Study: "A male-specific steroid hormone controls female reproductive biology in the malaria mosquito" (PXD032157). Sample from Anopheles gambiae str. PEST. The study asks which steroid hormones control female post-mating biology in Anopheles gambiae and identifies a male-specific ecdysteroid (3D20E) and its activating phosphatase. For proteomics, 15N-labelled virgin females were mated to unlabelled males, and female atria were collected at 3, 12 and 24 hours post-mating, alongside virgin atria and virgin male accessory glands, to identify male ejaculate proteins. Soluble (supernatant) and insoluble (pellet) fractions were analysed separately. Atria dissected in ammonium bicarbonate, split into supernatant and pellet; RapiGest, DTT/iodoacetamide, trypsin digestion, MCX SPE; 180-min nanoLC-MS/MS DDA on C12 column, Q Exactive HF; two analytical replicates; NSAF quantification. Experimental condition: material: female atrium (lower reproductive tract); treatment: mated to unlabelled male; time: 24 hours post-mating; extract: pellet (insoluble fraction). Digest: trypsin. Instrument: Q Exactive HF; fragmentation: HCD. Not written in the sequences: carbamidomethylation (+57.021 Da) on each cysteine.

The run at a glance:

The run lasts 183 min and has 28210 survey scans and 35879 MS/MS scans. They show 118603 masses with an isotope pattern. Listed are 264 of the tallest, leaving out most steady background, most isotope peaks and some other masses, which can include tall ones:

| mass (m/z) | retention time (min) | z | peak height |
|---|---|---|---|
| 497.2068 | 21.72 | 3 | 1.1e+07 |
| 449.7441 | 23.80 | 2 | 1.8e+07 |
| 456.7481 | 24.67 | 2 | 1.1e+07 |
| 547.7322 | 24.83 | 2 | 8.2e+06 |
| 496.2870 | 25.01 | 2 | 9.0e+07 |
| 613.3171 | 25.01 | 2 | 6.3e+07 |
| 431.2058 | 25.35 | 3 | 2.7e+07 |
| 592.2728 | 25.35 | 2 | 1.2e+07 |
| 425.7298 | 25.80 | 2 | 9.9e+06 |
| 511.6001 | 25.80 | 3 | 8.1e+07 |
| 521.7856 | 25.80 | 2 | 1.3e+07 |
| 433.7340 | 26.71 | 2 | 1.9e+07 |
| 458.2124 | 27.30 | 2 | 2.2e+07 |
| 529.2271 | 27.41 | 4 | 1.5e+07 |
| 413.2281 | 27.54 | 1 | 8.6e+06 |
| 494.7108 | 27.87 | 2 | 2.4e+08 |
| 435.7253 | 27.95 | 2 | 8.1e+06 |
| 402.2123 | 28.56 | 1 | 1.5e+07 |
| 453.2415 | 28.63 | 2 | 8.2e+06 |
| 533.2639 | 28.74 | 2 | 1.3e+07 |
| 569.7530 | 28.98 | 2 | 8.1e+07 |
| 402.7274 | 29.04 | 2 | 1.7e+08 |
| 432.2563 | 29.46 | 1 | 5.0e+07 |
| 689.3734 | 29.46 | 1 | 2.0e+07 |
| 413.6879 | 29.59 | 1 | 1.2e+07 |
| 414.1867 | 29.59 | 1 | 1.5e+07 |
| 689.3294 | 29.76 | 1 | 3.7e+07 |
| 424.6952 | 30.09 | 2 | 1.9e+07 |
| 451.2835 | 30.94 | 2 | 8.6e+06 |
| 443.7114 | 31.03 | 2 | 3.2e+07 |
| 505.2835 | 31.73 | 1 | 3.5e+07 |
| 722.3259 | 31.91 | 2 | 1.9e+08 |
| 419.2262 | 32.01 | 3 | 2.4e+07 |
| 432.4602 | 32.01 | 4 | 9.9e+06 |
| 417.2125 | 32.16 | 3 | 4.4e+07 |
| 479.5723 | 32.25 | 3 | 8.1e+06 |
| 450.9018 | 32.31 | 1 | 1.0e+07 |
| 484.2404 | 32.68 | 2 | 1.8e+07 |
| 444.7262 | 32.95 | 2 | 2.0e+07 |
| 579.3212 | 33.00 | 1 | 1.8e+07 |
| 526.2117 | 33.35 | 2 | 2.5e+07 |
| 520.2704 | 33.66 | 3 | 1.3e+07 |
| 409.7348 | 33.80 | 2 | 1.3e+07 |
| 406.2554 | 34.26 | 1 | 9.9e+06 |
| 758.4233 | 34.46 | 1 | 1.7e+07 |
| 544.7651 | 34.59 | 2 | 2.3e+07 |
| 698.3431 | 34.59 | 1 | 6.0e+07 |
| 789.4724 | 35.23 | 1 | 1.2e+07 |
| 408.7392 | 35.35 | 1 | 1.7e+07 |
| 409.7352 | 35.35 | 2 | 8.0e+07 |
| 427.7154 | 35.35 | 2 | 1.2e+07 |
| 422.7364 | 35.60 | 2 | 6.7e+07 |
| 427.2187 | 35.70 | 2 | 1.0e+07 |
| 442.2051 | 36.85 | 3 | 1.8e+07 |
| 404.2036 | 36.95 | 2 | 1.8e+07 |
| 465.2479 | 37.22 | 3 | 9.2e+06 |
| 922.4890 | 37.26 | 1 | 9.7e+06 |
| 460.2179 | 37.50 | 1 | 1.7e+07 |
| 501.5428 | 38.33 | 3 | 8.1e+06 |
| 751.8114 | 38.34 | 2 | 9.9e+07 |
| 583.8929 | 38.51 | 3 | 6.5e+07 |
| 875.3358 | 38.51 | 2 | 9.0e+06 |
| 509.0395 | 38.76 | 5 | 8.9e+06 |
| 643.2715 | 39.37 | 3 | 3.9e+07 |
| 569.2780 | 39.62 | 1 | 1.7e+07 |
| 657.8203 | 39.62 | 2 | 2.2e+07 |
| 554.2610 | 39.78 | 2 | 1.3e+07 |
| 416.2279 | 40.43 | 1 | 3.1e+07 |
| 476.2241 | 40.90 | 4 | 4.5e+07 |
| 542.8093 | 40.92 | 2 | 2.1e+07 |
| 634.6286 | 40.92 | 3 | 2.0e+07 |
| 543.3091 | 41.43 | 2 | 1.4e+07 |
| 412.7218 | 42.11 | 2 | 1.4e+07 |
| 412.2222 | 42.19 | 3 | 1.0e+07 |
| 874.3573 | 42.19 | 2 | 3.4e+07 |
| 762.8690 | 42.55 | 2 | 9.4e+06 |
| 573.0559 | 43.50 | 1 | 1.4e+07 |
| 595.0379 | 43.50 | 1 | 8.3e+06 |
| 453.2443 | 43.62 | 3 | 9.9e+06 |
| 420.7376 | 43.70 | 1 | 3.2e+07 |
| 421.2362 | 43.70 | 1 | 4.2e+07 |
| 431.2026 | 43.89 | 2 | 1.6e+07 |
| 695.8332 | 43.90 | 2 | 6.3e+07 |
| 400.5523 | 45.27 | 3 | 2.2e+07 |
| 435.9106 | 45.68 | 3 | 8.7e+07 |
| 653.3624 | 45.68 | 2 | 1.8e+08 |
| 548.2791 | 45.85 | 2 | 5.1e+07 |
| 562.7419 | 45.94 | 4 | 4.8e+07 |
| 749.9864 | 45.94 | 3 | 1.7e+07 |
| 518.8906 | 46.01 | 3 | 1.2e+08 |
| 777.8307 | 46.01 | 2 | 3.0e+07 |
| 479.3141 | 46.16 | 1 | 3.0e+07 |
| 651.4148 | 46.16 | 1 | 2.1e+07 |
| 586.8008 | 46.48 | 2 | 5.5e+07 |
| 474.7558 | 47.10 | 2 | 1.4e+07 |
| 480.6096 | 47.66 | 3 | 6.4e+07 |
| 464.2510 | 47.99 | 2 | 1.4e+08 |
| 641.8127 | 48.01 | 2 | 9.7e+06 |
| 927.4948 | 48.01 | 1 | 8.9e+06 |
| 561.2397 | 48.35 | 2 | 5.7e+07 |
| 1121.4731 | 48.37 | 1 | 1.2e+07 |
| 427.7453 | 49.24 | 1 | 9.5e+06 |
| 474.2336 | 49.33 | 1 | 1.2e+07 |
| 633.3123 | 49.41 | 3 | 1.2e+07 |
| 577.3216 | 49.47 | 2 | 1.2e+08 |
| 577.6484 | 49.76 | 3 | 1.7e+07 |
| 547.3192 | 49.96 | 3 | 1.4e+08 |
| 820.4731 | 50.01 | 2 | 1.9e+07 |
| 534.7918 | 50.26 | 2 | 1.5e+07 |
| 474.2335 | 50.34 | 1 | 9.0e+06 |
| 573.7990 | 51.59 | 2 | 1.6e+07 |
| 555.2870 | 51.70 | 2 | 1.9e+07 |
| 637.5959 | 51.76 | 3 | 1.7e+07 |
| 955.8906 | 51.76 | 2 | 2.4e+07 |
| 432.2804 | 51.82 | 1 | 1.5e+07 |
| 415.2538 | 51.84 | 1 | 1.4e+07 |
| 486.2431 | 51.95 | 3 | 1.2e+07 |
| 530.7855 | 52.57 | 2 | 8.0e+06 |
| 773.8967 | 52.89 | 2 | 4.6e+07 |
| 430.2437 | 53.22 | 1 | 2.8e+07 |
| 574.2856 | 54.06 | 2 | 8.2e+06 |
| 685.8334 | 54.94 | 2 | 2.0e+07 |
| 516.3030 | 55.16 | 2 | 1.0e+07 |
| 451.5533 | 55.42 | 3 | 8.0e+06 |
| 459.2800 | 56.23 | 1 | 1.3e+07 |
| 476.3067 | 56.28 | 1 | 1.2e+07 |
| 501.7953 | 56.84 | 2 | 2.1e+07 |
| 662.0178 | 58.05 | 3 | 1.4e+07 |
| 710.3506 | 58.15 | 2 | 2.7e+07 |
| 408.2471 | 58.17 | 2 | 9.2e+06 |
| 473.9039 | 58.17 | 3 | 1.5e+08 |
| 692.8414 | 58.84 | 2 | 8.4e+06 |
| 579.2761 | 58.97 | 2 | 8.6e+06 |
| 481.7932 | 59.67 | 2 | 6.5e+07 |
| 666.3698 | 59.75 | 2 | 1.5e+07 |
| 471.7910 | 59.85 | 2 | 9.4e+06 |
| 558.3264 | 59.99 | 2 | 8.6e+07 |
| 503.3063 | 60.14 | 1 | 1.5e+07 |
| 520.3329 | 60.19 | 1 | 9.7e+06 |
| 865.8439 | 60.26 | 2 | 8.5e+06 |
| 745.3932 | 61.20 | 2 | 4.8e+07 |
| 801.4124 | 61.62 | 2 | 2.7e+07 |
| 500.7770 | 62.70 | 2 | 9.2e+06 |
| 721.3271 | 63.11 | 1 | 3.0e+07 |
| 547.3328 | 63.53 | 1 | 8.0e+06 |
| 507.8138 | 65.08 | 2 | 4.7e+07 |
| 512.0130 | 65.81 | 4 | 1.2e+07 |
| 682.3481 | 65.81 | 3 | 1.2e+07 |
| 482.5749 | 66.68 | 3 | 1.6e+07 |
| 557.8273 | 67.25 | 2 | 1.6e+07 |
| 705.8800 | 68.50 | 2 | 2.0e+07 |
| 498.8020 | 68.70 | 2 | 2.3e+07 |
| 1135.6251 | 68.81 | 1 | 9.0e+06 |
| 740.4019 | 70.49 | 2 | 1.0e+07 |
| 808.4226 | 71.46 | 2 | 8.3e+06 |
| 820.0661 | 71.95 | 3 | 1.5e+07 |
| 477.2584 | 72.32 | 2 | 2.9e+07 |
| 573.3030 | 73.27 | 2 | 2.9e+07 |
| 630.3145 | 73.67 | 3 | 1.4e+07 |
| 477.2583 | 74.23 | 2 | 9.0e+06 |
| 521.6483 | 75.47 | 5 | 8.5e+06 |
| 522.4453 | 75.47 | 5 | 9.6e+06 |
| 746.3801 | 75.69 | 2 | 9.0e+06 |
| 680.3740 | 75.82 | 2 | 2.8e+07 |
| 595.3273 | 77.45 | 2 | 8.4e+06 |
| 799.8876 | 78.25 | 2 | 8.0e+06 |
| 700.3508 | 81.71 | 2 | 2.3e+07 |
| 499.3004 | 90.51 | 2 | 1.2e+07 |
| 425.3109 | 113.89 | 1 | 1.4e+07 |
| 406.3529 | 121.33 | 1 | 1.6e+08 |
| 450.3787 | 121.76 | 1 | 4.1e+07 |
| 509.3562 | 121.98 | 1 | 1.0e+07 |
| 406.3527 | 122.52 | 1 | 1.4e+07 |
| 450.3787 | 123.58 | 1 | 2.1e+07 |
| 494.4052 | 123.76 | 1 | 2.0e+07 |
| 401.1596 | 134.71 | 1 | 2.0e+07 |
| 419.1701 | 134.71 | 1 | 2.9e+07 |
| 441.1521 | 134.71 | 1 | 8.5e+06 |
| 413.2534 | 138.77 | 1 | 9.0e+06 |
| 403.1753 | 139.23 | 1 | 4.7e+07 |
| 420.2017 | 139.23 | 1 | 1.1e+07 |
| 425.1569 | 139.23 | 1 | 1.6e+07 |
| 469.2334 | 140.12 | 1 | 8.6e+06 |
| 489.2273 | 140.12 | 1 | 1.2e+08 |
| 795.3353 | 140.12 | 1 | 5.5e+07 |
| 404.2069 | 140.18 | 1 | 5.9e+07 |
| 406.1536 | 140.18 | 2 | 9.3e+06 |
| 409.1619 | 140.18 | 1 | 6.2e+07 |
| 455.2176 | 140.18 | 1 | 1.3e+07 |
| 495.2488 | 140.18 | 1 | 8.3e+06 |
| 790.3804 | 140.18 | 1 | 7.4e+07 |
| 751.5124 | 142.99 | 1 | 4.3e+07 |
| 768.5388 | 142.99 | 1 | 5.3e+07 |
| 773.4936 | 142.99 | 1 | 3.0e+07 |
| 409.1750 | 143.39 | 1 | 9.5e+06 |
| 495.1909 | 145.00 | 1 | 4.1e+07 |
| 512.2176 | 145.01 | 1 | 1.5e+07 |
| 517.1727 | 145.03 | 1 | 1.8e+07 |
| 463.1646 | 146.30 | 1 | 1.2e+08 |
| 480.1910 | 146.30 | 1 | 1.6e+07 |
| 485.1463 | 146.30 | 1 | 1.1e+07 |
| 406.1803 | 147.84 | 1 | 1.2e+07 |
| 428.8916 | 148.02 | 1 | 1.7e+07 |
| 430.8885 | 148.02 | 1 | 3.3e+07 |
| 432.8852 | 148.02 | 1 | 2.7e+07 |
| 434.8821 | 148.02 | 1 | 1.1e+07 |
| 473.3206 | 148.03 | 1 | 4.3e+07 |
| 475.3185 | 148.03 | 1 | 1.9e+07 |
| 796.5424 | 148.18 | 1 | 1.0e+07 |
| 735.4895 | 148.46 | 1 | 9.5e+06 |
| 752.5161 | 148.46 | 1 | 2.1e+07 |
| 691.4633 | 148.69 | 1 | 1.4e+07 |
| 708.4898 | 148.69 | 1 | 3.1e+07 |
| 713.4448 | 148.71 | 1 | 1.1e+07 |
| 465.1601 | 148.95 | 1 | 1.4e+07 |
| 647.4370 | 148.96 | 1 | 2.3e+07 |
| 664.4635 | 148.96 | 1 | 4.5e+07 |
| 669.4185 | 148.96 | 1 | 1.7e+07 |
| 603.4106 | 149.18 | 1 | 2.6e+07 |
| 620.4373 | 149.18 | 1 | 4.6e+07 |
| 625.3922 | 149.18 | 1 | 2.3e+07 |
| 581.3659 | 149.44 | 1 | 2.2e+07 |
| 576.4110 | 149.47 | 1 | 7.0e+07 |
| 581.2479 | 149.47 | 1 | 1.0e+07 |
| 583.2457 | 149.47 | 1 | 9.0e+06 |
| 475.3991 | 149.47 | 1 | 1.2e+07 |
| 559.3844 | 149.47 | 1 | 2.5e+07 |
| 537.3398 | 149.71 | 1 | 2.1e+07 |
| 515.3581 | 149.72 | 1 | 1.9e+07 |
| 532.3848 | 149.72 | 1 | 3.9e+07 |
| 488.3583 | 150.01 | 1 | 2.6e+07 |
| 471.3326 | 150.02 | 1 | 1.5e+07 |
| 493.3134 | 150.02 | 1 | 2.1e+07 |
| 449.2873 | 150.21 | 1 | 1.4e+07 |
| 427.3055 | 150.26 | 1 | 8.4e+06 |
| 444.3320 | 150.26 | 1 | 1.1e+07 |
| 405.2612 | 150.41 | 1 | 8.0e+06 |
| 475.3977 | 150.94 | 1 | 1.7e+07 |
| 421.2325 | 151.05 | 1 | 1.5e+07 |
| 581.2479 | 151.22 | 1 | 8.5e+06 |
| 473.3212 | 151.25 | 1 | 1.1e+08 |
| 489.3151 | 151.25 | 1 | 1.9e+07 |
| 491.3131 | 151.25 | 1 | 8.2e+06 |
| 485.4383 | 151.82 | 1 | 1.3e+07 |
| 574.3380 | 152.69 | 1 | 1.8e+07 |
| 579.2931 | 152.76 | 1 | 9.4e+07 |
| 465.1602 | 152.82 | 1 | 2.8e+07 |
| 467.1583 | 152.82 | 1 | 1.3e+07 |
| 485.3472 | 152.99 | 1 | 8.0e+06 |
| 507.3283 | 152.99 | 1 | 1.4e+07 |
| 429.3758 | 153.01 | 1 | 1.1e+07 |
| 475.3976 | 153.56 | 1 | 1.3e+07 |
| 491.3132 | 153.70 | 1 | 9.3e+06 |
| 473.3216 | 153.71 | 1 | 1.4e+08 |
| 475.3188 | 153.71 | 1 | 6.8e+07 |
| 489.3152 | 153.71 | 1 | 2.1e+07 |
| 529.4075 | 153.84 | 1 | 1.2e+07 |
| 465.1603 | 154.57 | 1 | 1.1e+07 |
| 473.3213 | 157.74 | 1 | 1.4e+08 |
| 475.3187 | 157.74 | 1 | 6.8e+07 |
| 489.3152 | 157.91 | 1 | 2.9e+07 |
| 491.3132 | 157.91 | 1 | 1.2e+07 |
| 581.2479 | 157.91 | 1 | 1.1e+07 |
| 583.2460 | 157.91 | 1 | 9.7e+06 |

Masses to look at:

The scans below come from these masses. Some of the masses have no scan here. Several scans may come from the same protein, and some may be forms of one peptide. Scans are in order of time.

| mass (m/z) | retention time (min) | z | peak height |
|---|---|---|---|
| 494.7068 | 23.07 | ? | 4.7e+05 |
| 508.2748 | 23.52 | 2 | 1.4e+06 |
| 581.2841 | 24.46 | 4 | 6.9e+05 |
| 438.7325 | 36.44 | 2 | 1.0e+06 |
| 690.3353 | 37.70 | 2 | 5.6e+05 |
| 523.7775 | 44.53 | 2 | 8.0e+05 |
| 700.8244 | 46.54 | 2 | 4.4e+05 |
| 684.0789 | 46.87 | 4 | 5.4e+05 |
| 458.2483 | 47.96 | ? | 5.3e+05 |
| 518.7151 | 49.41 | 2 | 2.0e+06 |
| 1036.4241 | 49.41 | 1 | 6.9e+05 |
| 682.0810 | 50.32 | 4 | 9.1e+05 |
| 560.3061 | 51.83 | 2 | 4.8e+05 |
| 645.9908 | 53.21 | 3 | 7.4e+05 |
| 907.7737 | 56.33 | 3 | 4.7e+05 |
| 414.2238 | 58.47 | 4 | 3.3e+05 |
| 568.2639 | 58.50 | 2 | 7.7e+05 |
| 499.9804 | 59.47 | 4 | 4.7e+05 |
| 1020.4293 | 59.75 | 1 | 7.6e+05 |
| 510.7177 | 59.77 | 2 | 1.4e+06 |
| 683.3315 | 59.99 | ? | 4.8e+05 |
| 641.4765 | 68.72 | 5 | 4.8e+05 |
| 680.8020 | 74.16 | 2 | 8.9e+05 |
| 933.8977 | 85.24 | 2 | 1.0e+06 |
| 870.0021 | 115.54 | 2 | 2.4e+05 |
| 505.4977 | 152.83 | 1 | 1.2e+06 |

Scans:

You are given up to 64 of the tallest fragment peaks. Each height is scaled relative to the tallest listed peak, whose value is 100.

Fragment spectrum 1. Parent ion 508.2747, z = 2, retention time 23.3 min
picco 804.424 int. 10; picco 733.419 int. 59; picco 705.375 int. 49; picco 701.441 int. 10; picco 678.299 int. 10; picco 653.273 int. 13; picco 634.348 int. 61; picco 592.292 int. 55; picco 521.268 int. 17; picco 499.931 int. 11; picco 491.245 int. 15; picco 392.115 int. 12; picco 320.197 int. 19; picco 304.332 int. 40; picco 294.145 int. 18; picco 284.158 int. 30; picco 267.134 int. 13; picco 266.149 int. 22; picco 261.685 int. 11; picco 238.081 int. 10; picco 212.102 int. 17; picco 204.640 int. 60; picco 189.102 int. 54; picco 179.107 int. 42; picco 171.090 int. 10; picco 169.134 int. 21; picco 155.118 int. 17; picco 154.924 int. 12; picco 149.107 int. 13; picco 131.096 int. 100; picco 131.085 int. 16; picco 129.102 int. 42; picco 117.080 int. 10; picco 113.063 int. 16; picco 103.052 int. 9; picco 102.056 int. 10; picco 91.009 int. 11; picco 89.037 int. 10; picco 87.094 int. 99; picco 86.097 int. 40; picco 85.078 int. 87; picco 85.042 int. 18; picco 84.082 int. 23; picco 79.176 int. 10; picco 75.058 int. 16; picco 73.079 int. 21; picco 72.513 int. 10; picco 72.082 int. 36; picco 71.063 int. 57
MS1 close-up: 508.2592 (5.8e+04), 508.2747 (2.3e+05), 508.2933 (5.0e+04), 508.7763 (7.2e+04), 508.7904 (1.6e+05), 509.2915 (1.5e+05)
Hits:
* NPVITDQTK [almost certain]
Annotated peaks: 72.08 imm. V; 84.08 imm. K-NH3; 86.10 imm. L/I; 129.10 y_1-H2O; 212.10 b_2; 294.15 b_3-NH3; 491.25 y_4; 592.29 y_5; 705.38 y_6

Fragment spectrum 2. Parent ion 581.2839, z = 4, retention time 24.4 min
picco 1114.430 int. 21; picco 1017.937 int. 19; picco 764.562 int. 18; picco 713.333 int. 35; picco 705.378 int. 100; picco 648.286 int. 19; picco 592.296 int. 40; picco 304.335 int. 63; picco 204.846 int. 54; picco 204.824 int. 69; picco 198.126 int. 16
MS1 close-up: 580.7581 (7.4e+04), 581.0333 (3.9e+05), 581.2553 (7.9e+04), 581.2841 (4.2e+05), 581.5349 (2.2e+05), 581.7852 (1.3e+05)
Hits:
* KDTSESPGDSSSKNPVITDQTK at M+1 [about even]
Annotated peaks: 592.30 y_5; 648.29 b_6; 705.38 y_6

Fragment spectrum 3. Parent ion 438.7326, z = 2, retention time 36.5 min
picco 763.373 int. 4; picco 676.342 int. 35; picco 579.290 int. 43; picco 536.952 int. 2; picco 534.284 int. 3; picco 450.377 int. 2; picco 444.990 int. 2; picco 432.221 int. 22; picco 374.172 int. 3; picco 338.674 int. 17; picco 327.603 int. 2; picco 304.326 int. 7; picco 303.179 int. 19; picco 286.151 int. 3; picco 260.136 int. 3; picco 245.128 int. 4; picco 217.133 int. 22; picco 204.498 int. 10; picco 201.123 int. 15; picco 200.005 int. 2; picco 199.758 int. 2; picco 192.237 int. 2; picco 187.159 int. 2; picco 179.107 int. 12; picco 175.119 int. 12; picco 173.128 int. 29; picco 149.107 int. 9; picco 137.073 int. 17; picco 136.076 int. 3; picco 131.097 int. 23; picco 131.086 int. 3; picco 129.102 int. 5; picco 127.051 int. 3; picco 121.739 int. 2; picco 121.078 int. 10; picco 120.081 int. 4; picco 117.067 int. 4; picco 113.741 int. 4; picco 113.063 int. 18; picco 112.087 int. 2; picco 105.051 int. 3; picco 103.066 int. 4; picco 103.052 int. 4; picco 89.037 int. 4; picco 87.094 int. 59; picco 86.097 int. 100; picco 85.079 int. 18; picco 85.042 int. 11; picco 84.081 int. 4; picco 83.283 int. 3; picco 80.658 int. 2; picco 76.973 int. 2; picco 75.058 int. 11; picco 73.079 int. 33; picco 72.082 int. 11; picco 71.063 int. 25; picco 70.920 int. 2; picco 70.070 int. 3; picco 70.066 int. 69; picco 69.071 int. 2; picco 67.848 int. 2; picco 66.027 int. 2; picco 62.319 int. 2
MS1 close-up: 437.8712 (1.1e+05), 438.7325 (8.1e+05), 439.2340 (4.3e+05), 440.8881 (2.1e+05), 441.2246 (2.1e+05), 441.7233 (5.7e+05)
Hits:
* ISPFEQR [almost certain]
Annotated peaks: 70.07 imm. P; 86.10 imm. L/I; 112.09 imm. R-NH3; 120.08 imm. F; 173.13 a_2; 175.12 y_1; 201.12 b_2; 217.13 int. PF-CO; 245.13 int. PF; 286.15 y_2-NH3; 303.18 y_2; 338.67 y_5++; 374.17 int. PFE; 432.22 y_3; 579.29 y_4; 676.34 y_5; 763.37 y_6

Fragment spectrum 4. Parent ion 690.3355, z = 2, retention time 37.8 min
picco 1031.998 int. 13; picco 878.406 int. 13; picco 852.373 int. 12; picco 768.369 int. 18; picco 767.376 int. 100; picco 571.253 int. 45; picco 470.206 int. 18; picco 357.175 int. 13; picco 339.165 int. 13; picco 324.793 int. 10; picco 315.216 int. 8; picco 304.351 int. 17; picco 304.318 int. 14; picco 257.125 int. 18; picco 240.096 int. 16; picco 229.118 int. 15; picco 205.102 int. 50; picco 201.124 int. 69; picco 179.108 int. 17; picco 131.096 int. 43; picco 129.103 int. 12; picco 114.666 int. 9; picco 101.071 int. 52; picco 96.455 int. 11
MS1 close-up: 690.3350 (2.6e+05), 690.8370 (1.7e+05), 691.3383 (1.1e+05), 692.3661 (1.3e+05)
Hits:
* DLQQQPVTCYK [almost certain]
Annotated peaks: 101.07 imm. Q; 129.10 y_1-H2O; 201.12 a_2; 229.12 b_2; 257.13 int. QQ; 339.17 b_3-H2O; 357.18 b_3; 470.21 y_3; 571.25 y_4; 767.38 y_6; 878.41 y_7-NH3

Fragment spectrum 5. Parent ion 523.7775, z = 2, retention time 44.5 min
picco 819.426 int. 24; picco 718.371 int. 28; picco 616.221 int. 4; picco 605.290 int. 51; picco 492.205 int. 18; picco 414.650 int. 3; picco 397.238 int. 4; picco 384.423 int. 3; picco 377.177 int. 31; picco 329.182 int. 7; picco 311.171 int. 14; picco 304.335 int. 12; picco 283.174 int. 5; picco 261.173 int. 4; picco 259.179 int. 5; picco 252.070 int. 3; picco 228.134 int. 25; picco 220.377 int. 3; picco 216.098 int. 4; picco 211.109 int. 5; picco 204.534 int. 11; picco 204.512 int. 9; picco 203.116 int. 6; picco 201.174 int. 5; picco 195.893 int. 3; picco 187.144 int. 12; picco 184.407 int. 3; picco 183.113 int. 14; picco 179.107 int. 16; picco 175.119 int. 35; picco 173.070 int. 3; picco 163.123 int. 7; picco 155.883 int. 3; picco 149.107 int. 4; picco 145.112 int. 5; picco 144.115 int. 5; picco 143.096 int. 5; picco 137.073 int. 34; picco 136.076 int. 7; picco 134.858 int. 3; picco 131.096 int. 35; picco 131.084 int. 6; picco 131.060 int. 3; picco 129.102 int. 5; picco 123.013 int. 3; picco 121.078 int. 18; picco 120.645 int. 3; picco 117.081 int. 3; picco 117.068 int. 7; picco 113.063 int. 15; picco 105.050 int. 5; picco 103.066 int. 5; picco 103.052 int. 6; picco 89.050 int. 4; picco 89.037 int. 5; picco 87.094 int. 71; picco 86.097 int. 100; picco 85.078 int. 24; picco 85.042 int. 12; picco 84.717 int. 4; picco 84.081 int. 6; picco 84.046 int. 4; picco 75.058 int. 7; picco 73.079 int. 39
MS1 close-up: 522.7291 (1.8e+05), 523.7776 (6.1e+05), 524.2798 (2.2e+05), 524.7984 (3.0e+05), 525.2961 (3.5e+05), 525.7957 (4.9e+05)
Hits:
* LNTILDSDR [almost certain]
Annotated peaks: 86.10 imm. L/I; 175.12 y_1; 211.11 b_2-NH3; 216.10 int. NT; 228.13 b_2; 311.17 b_3-H2O; 329.18 b_3; 377.18 y_3; 492.21 y_4; 605.29 y_5; 718.37 y_6; 819.43 y_7

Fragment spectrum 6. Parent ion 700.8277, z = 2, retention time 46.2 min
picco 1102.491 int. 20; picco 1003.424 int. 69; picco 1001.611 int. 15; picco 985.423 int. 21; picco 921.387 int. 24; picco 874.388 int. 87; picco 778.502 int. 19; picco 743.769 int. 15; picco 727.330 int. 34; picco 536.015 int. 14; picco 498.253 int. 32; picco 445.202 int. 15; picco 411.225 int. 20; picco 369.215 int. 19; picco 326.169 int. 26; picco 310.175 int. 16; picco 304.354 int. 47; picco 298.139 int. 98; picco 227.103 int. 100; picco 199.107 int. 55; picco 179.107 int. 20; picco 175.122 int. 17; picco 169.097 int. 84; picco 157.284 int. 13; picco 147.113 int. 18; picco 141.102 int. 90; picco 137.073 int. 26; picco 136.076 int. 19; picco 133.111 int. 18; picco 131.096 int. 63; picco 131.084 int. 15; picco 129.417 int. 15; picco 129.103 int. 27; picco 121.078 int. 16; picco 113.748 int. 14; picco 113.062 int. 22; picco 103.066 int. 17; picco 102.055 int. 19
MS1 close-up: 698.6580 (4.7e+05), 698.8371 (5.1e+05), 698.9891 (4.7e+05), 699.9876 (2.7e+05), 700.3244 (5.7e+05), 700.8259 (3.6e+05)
Hits:
* APEVEFGGDSTYK at M+1 [almost certain]
Annotated peaks: 102.06 imm. E; 129.10 y_1-H2O; 136.08 imm. Y; 141.10 a_2; 147.11 y_1; 169.10 b_2; 199.11 int. PE-CO; 227.10 int. PE; 298.14 b_3; 310.18 y_2; 326.17 int. PEV; 411.23 y_3; 498.25 y_4; 727.33 y_7; 874.39 y_8; 985.42 y_9-H2O; 1003.42 y_9; 1102.49 y_10

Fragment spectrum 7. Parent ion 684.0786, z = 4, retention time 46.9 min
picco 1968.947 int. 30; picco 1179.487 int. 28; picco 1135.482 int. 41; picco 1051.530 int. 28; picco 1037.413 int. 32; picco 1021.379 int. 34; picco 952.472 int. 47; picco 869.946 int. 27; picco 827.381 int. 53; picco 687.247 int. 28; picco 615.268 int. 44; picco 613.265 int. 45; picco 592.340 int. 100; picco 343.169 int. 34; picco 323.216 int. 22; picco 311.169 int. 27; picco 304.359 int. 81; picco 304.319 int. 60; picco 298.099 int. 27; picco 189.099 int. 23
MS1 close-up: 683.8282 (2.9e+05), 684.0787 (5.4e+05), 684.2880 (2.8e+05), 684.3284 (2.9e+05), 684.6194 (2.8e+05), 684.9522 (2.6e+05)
Hits:
* HCINQHEPVNYAFAVGSTDPYKGK at M+1 [about even]
Annotated peaks: 298.10 b_2; 311.17 int. PVN; 592.34 y_5; 615.27 b_10++; 952.47 y_9; 1051.53 y_10

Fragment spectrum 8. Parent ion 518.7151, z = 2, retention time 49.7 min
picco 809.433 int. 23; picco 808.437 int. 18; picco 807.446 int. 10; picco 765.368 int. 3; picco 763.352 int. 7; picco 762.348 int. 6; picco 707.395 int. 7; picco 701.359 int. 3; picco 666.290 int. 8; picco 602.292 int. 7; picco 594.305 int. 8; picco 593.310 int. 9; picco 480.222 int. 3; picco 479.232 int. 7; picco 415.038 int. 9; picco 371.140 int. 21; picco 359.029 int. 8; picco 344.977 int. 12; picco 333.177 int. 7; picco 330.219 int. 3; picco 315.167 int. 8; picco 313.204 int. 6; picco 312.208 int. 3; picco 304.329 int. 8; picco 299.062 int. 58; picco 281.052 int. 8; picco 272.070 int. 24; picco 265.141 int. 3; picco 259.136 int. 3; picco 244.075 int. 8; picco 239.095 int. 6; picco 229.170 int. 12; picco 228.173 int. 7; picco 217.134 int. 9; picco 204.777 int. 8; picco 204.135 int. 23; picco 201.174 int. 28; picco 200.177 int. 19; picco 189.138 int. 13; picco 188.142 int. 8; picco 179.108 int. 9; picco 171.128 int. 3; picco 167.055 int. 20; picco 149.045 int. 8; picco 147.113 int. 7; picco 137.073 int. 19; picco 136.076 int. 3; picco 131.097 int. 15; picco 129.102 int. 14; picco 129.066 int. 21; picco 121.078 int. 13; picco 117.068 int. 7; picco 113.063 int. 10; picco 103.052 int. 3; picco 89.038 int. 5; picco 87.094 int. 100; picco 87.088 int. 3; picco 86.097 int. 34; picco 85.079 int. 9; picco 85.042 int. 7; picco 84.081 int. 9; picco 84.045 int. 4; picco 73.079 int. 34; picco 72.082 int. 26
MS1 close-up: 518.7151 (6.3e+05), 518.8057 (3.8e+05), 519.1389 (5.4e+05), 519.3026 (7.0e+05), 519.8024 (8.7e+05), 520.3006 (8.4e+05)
Hits:
* [Gln->pyro-Glu]-QCVM[Oxidation]WEGK [highly likely]
Annotated peaks: 72.08 imm. V; 84.05 a_1; 84.08 imm. K-NH3; 129.10 y_1-H2O; 147.11 y_1; 204.14 y_2; 244.08 a_2; 272.07 b_2; 315.17 y_3-H2O; 333.18 y_3; 371.14 b_3; 602.29 y_5-CH4SO; 666.29 y_5; 701.36 y_6-CH4SO; 765.37 y_6

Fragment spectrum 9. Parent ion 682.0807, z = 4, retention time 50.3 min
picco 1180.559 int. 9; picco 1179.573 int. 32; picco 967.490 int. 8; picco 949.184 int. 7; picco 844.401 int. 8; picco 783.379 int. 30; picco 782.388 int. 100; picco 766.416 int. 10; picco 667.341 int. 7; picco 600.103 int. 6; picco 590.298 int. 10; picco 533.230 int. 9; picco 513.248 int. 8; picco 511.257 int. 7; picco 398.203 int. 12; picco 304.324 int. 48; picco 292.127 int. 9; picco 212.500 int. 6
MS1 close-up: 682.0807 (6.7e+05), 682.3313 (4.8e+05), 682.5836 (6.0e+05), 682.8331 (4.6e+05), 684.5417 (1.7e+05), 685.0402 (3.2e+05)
Hits:
* AGPNDVIVLCDTYQPDGKPTASNHR [highly likely]
Annotated peaks: 292.13 int. YQ; 398.20 int. PDGK; 513.25 y_4; 590.30 y_11++; 667.34 b_7; 766.42 b_8; 782.39 y_7; 967.49 y_9; 1179.57 y_11

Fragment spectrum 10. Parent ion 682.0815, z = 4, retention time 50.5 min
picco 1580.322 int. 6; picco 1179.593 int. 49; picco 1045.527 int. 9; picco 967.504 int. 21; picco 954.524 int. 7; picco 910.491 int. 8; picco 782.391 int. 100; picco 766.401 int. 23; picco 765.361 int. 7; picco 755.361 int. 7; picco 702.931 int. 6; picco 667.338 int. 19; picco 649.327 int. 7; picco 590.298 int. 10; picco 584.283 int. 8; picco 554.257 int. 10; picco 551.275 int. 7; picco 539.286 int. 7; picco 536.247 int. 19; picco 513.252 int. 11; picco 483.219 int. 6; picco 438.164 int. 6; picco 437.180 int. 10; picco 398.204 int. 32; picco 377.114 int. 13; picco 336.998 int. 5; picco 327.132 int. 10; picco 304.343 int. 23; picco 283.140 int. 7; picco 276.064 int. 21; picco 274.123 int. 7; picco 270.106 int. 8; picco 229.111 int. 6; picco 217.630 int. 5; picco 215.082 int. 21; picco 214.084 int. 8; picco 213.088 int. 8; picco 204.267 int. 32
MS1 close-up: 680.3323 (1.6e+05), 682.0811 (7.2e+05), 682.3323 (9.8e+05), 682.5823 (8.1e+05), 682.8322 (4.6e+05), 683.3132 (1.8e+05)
Same precursor as scan 9 and at about the same time. Shared peaks include that scan's b_7, b_8, y_4, y_7, y_9, y_11 and y_11++.
Hits:
* AGPNDVIVLCDTYQPDGKPTASNHR [highly likely]
Annotated peaks: 213.09 int. PD; 270.11 int. PDG; 274.12 int. LC; 276.06 int. CD; 327.13 int. PND; 377.11 int. CDT; 398.20 int. PDGK; 437.18 b_5-H2O; 438.16 b_5-NH3; 513.25 y_4; 536.25 b_6-H2O; 539.29 int. PNDVI; 554.26 b_6; 584.28 y_5; 590.30 y_11++; 649.33 b_7-H2O; 667.34 b_7; 765.36 y_7-NH3; 766.40 b_8; 782.39 y_7; 910.49 y_8; 967.50 y_9; 1179.59 y_11

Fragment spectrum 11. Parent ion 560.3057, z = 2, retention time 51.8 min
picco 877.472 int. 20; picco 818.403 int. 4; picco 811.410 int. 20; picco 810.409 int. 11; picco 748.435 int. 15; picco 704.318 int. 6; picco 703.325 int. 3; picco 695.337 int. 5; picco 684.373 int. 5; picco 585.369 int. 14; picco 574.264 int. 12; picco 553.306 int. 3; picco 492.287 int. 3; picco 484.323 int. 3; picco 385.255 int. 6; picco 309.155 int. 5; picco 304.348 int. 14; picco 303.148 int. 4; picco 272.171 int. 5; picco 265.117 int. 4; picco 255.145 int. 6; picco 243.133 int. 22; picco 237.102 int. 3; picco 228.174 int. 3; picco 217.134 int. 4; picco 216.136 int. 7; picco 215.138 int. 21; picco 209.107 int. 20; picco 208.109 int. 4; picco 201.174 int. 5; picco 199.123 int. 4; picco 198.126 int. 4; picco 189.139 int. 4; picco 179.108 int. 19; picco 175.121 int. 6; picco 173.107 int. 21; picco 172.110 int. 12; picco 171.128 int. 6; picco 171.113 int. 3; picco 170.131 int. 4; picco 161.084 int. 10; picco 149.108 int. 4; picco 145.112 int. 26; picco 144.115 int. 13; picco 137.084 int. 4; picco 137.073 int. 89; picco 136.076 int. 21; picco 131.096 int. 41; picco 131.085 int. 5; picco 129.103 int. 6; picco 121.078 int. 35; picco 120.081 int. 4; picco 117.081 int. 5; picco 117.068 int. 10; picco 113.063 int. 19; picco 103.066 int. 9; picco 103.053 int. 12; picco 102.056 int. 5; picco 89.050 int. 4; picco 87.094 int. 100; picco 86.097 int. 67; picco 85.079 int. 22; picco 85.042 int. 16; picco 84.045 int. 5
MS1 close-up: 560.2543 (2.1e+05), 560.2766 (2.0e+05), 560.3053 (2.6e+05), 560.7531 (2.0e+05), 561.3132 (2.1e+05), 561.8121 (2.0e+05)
Hits:
* LEEYTVLPR [almost certain]
Annotated peaks: 84.05 imm. E-H2O; 86.10 imm. L/I; 102.06 imm. E; 136.08 imm. Y; 175.12 y_1; 215.14 a_2; 243.13 b_2; 255.15 y_2-NH3; 272.17 y_2; 385.26 y_3; 484.32 y_4; 585.37 y_5; 748.44 y_6; 877.47 y_7

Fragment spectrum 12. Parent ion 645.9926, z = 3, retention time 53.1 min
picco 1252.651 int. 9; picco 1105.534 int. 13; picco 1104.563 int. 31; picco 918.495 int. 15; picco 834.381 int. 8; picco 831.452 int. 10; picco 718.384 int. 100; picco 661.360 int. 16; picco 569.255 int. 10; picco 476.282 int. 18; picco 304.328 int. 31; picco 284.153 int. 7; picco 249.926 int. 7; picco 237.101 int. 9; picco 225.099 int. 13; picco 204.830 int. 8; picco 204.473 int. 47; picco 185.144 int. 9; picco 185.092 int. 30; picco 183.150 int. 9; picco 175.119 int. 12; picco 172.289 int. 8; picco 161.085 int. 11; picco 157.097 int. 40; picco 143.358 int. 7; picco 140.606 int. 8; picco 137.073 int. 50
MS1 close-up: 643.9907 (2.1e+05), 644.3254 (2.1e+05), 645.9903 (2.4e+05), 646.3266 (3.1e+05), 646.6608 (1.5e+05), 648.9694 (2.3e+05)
Hits:
* SPIYSHFGESIGGQSTIR [highly likely]
Annotated peaks: 157.10 a_2; 175.12 y_1; 185.09 b_2; 225.10 int. SH; 476.28 y_4; 661.36 y_6; 718.38 y_7; 918.50 y_9; 1104.56 y_11

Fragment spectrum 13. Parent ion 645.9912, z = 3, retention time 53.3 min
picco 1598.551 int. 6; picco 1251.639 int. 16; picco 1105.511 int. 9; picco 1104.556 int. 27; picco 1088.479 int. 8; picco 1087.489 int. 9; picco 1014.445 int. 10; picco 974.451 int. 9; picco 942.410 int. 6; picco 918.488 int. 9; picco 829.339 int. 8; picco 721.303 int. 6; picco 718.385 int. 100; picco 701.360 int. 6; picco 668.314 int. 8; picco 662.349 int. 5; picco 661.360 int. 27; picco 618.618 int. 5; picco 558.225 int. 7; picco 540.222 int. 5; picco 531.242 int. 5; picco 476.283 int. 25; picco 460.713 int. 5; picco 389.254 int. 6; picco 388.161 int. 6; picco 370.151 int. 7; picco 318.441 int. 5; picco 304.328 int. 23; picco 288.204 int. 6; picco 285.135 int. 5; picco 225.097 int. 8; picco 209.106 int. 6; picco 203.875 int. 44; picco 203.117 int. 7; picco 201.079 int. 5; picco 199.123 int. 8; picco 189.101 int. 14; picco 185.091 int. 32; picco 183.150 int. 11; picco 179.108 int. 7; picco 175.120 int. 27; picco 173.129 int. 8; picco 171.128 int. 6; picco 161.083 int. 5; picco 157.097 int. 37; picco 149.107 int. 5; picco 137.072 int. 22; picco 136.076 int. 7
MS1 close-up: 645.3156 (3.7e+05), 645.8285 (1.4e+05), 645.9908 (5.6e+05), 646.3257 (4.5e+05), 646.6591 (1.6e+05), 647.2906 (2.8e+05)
The same precursor as scan 12 and at about the same time. Recurring here: that scan's b_2, y_1, y_4, y_6, y_7, y_9 and y_11.
Hits:
* SPIYSHFGESIGGQSTIR [almost certain]
Annotated peaks: 136.08 imm. Y; 157.10 a_2; 175.12 y_1; 185.09 b_2; 225.10 int. SH; 285.14 int. HF; 288.20 y_2; 370.15 int. YSH-H2O; 388.16 int. YSH; 389.25 y_3; 476.28 y_4; 661.36 y_6; 701.36 y_7-NH3; 718.39 y_7; 918.49 y_9; 1087.49 b_10-H2O; 1104.56 y_11; 1105.51 b_10; 1251.64 y_12

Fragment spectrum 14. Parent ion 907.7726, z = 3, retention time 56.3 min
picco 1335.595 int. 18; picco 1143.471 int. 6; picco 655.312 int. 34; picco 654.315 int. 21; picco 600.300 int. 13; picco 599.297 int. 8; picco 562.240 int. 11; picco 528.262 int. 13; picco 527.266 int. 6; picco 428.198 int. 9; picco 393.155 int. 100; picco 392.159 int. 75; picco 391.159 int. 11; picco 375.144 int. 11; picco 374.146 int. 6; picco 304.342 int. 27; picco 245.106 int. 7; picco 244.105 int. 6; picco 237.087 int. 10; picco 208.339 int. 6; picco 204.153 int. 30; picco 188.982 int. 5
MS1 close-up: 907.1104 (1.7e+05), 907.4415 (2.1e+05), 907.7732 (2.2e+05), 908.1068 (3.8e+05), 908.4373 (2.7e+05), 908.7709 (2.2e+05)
Hits: no reliable match

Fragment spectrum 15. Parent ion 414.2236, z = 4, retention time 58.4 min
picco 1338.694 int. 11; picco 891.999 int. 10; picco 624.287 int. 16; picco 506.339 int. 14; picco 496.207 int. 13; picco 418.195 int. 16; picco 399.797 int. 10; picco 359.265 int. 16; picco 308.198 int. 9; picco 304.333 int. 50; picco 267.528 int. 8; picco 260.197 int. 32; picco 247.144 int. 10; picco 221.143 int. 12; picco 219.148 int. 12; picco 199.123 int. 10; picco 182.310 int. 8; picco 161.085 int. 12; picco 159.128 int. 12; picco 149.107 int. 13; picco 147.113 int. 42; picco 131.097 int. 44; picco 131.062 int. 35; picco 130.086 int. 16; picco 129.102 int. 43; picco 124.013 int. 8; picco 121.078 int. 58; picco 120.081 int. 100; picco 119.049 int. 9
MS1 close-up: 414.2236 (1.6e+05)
Hits:
* KGWHDPNVDVFVLK [highly likely]
Annotated peaks: 120.08 imm. F; 129.10 y_1-H2O; 130.09 y_1-NH3; 147.11 y_1; 260.20 y_2; 359.27 y_3; 418.20 b_7++; 506.34 y_4; 624.29 b_5

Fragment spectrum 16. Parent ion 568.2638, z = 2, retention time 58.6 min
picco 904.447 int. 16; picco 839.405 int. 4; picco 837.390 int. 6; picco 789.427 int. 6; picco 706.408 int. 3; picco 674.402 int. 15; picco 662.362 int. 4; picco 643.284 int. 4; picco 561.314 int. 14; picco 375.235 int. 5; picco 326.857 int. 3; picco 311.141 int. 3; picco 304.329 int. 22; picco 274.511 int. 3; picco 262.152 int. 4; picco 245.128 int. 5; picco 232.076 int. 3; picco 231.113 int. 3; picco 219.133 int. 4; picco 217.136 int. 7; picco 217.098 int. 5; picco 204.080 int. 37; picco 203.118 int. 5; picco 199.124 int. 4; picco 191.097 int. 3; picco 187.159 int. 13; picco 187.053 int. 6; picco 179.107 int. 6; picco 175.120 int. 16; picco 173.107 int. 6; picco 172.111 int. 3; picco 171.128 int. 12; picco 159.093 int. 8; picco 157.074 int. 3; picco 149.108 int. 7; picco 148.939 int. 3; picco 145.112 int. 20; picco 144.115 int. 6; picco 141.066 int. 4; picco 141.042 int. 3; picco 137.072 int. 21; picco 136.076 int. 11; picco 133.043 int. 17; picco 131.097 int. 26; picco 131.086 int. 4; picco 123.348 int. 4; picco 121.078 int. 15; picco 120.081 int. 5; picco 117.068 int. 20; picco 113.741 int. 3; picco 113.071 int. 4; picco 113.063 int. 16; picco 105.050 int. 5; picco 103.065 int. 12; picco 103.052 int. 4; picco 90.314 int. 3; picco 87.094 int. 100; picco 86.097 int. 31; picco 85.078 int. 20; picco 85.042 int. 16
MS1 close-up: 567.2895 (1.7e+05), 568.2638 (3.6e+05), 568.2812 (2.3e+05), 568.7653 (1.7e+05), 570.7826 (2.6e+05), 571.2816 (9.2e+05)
Hits:
* CADDLWLSR [almost certain]
Annotated peaks: 86.10 imm. L/I; 133.04 a_1; 159.09 imm. W; 175.12 y_1; 204.08 a_2; 232.08 b_2; 245.13 y_2-NH3; 262.15 y_2; 375.24 y_3; 561.31 y_4; 674.40 y_5; 789.43 y_6; 904.45 y_7

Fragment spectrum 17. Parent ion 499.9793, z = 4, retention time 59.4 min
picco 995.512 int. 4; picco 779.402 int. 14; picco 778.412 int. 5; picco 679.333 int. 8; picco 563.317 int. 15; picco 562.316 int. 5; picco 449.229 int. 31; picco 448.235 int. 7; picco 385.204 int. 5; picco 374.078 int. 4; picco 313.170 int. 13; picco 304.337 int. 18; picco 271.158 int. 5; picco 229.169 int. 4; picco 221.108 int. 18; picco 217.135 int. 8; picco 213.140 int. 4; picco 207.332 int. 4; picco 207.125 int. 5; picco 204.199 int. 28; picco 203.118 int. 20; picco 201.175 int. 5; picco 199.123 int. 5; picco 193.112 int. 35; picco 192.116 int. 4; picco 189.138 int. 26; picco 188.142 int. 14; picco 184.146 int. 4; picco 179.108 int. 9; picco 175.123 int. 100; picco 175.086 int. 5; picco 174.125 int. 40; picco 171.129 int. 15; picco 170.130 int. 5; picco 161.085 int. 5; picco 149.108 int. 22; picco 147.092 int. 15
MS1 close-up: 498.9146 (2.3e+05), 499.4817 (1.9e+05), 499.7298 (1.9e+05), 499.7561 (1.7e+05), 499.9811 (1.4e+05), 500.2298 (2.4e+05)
Hits: none found

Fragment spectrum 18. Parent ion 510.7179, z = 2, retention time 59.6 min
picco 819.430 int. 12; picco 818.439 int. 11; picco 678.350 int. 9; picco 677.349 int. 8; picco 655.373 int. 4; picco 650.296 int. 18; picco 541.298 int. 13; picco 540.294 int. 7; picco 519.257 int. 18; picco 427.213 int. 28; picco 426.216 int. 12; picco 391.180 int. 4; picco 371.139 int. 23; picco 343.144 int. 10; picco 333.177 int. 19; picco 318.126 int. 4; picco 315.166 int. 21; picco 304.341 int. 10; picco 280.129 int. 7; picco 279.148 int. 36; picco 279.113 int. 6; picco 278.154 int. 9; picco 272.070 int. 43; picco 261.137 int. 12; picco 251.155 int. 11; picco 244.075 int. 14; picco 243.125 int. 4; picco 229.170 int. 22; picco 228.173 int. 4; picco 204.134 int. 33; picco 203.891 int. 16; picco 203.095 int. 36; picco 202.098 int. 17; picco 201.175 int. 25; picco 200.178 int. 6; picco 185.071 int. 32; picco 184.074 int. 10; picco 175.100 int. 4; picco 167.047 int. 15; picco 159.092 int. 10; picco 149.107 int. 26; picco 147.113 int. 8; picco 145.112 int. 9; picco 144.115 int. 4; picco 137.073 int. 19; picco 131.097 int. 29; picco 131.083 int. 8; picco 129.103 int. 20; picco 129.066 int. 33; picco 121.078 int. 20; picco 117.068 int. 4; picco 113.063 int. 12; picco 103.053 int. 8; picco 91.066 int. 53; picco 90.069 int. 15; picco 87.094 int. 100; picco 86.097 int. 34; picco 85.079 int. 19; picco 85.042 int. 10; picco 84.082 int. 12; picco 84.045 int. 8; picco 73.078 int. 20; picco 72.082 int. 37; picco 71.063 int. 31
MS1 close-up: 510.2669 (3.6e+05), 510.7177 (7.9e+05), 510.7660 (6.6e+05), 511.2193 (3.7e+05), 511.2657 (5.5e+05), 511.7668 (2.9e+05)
Compared with scan 8, the neutral mass is about 15.99 Da lighter. The peaks in common include scan 8's b_2, b_3, y_1, y_2 and y_3. Moved by the same mass: that scan's y_5 to 650.30.
Hits:
* [Gln->pyro-Glu]-QCVMWEGK [almost certain]
Annotated peaks: 72.08 imm. V; 84.05 a_1; 84.08 imm. K-NH3; 129.10 y_1-H2O; 147.11 y_1; 159.09 imm. W; 204.13 y_2; 244.08 a_2; 272.07 b_2; 315.17 y_3-H2O; 333.18 y_3; 343.14 a_3; 371.14 b_3; 519.26 y_4; 650.30 y_5

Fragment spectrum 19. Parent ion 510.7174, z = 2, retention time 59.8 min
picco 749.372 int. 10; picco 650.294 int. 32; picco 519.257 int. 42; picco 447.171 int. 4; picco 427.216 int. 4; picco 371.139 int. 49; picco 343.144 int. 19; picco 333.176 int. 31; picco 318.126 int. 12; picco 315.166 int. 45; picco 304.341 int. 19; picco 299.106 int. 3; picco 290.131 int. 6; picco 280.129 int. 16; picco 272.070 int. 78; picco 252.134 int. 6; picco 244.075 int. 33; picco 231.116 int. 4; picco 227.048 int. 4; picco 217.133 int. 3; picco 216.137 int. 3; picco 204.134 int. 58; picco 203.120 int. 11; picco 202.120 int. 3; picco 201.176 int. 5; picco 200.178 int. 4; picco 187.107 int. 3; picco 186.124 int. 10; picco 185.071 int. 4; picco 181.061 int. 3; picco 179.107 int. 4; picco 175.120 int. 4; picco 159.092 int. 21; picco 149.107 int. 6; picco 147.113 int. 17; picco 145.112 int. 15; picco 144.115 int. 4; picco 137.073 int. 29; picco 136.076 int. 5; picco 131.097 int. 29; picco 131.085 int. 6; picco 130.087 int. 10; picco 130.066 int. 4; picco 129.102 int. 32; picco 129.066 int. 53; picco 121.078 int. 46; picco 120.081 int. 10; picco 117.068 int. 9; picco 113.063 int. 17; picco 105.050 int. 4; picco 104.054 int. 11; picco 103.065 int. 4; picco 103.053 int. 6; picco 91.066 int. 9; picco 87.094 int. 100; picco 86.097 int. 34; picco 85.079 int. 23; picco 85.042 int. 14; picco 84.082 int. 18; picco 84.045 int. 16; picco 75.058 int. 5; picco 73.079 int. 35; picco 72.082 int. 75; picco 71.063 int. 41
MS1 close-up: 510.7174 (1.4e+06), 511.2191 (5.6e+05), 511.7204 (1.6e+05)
The same precursor as scan 18 and at about the same time. The peaks in common include that scan's b_2, b_3, y_1, y_2, y_3, y_4 and y_5.
Hits:
* [Gln->pyro-Glu]-QCVMWEGK [almost certain]
Annotated peaks: 72.08 imm. V; 84.05 a_1; 84.08 imm. K-NH3; 104.05 imm. M; 129.10 y_1-H2O; 130.09 y_1-NH3; 147.11 y_1; 159.09 imm. W; 186.12 y_2-H2O; 187.11 y_2-NH3; 203.12 int. VM-CO; 204.13 y_2; 231.12 int. VM; 244.08 a_2; 272.07 b_2; 290.13 int. MW-CO; 315.17 y_3-H2O; 318.13 int. MW; 333.18 y_3; 343.14 a_3; 371.14 b_3; 447.17 int. MWE; 519.26 y_4; 650.29 y_5; 749.37 y_6

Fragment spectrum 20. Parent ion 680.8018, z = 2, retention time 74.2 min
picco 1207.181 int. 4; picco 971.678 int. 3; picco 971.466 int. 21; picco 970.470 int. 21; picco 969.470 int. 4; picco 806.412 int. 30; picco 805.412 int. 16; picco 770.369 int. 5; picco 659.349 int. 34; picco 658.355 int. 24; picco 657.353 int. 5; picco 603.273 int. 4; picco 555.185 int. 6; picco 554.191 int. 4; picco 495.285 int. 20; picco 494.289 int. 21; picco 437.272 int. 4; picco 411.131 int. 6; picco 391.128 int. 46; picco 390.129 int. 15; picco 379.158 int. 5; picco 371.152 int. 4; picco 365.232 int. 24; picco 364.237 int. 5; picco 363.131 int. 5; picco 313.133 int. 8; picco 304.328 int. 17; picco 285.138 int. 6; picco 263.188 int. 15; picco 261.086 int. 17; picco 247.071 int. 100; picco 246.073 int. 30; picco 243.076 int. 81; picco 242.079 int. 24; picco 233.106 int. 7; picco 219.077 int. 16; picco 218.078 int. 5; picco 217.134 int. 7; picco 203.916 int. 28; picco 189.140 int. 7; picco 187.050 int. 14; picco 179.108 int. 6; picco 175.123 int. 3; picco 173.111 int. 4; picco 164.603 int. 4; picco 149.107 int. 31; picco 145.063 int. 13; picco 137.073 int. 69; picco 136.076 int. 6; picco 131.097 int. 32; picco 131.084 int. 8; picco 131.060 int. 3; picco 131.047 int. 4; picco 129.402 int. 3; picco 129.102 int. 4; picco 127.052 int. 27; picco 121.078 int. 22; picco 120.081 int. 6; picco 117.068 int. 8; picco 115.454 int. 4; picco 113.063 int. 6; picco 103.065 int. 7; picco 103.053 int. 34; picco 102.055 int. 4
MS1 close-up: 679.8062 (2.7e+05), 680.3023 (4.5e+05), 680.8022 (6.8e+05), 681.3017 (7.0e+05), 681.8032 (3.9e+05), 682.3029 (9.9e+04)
Hits: no peptide assigned

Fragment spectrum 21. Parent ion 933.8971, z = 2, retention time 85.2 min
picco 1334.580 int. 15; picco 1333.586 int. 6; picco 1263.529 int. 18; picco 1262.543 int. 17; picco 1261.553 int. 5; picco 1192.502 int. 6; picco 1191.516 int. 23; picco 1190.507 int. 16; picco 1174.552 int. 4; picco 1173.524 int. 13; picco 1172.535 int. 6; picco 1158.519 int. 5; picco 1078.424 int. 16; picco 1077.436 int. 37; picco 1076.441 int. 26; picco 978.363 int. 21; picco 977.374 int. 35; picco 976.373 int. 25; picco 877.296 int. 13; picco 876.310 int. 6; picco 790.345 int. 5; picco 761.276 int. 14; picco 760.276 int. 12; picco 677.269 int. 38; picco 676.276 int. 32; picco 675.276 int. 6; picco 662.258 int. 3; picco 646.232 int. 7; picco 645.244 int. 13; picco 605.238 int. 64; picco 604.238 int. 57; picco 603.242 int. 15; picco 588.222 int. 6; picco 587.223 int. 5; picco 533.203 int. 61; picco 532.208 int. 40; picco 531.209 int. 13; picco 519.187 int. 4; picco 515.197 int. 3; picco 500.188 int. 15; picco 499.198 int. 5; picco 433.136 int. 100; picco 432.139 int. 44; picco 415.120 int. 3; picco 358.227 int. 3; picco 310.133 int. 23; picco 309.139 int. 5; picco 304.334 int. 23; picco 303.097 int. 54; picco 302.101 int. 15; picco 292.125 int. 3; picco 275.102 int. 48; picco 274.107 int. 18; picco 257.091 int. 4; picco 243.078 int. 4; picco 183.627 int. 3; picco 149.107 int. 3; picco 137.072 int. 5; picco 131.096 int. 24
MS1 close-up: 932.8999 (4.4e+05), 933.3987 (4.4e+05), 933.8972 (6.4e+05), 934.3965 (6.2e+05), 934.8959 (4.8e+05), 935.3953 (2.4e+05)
Hits: no confident match

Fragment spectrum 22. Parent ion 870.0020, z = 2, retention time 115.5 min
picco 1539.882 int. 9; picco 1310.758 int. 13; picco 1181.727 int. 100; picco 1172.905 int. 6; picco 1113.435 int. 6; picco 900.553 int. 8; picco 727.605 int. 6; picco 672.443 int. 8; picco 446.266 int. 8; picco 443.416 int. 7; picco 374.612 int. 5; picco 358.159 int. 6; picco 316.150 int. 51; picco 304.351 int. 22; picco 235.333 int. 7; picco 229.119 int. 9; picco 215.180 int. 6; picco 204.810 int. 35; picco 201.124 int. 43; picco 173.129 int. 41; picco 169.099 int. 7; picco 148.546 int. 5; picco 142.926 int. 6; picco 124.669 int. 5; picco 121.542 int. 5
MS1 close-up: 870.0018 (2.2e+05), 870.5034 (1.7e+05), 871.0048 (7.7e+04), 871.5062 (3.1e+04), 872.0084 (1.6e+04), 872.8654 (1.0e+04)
Hits:
* TVDIEPAIVELISALR [highly likely]
Annotated peaks: 169.10 int. PA; 173.13 a_2; 201.12 b_2; 229.12 int. DI; 316.15 b_3; 358.16 int. DIE; 446.27 y_4; 672.44 y_6; 900.55 y_8; 1181.73 y_11; 1310.76 y_12

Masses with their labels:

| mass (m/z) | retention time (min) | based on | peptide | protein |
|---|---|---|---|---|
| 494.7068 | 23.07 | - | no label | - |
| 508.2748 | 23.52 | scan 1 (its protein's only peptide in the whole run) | NPVITDQTK | Uncharacterized protein (A0A1S4H1N8) (rests on one peptide) |
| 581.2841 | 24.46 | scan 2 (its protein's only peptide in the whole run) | KDTSESPGDSSSKNPVITDQTK at M+1 (uncertain) | Uncharacterized protein (A0A1S4H1N8), if the peptide is right (rests on one peptide) |
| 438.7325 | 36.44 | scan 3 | ISPFEQR | Cytochrome b-c1 complex subunit 8 (Q7QDP2) |
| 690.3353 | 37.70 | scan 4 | DLQQQPVTCYK | Uncharacterized protein (A0A1S4HDH4) |
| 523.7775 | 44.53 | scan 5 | LNTILDSDR | ABC-type glutathione-S-conjugate transporter (Q7PN35) |
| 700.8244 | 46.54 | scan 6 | APEVEFGGDSTYK at M+1 | AGAP003120-PA (Q7QBL0) |
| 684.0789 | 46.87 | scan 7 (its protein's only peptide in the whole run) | HCINQHEPVNYAFAVGSTDPYKGK at M+1 (uncertain) | Peptidase S1 domain-containing protein (A0A1S4HEF2), if the peptide is right (rests on one peptide) |
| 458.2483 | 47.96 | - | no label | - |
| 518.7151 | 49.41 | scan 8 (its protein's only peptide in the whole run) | [Gln->pyro-Glu]-QCVM[Oxidation]WEGK | AGAP009360-PA (Q7QGE0) (rests on one peptide) |
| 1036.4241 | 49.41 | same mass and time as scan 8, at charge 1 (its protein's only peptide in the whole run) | [Gln->pyro-Glu]-QCVM[Oxidation]WEGK | AGAP009360-PA (Q7QGE0) (rests on one peptide) |
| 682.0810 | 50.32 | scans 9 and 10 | AGPNDVIVLCDTYQPDGKPTASNHR | Glutamine synthetase (Q7PWF1) |
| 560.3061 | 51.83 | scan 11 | LEEYTVLPR | ABC-type glutathione-S-conjugate transporter (Q7PN35) |
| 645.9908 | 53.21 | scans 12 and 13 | SPIYSHFGESIGGQSTIR | ABC-type glutathione-S-conjugate transporter (Q7PN35) |
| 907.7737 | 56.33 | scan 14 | no label | - |
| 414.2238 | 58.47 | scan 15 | KGWHDPNVDVFVLK | Uncharacterized protein (A0A1S4HDH4) |
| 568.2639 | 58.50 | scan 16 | CADDLWLSR | Glutamine synthetase (Q7PWF1) |
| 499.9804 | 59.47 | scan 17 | no label | - |
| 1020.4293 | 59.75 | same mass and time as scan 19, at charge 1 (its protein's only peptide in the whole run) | [Gln->pyro-Glu]-QCVMWEGK | AGAP009360-PA (Q7QGE0) (rests on one peptide) |
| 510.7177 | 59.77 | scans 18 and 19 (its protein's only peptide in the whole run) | [Gln->pyro-Glu]-QCVMWEGK | AGAP009360-PA (Q7QGE0) (rests on one peptide) |
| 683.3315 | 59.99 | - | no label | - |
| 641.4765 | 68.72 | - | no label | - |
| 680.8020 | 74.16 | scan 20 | no label | - |
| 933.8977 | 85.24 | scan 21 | no label | - |
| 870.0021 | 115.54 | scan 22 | TVDIEPAIVELISALR | AGAP009358-PB (A0NC55) |
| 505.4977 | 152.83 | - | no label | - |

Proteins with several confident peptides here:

- Scans 4 and 15: 2 peptides of Uncharacterized protein (A0A1S4HDH4). These scans cover residues 204-214 and 385-398 of its 476 residues.
- Scans 5, 11, 12 and 13: 3 peptides of ABC-type glutathione-S-conjugate transporter (AgaP_AGAP008437, Q7PN35). These scans cover residues 1491-1508, 1606-1614 and 1828-1836 of its 1873 residues.
- Scans 9, 10 and 16: 2 peptides of Glutamine synthetase (AgaP_AGAP008988, Q7PWF1). These scans cover residues 129-153 and 253-261 of its 402 residues.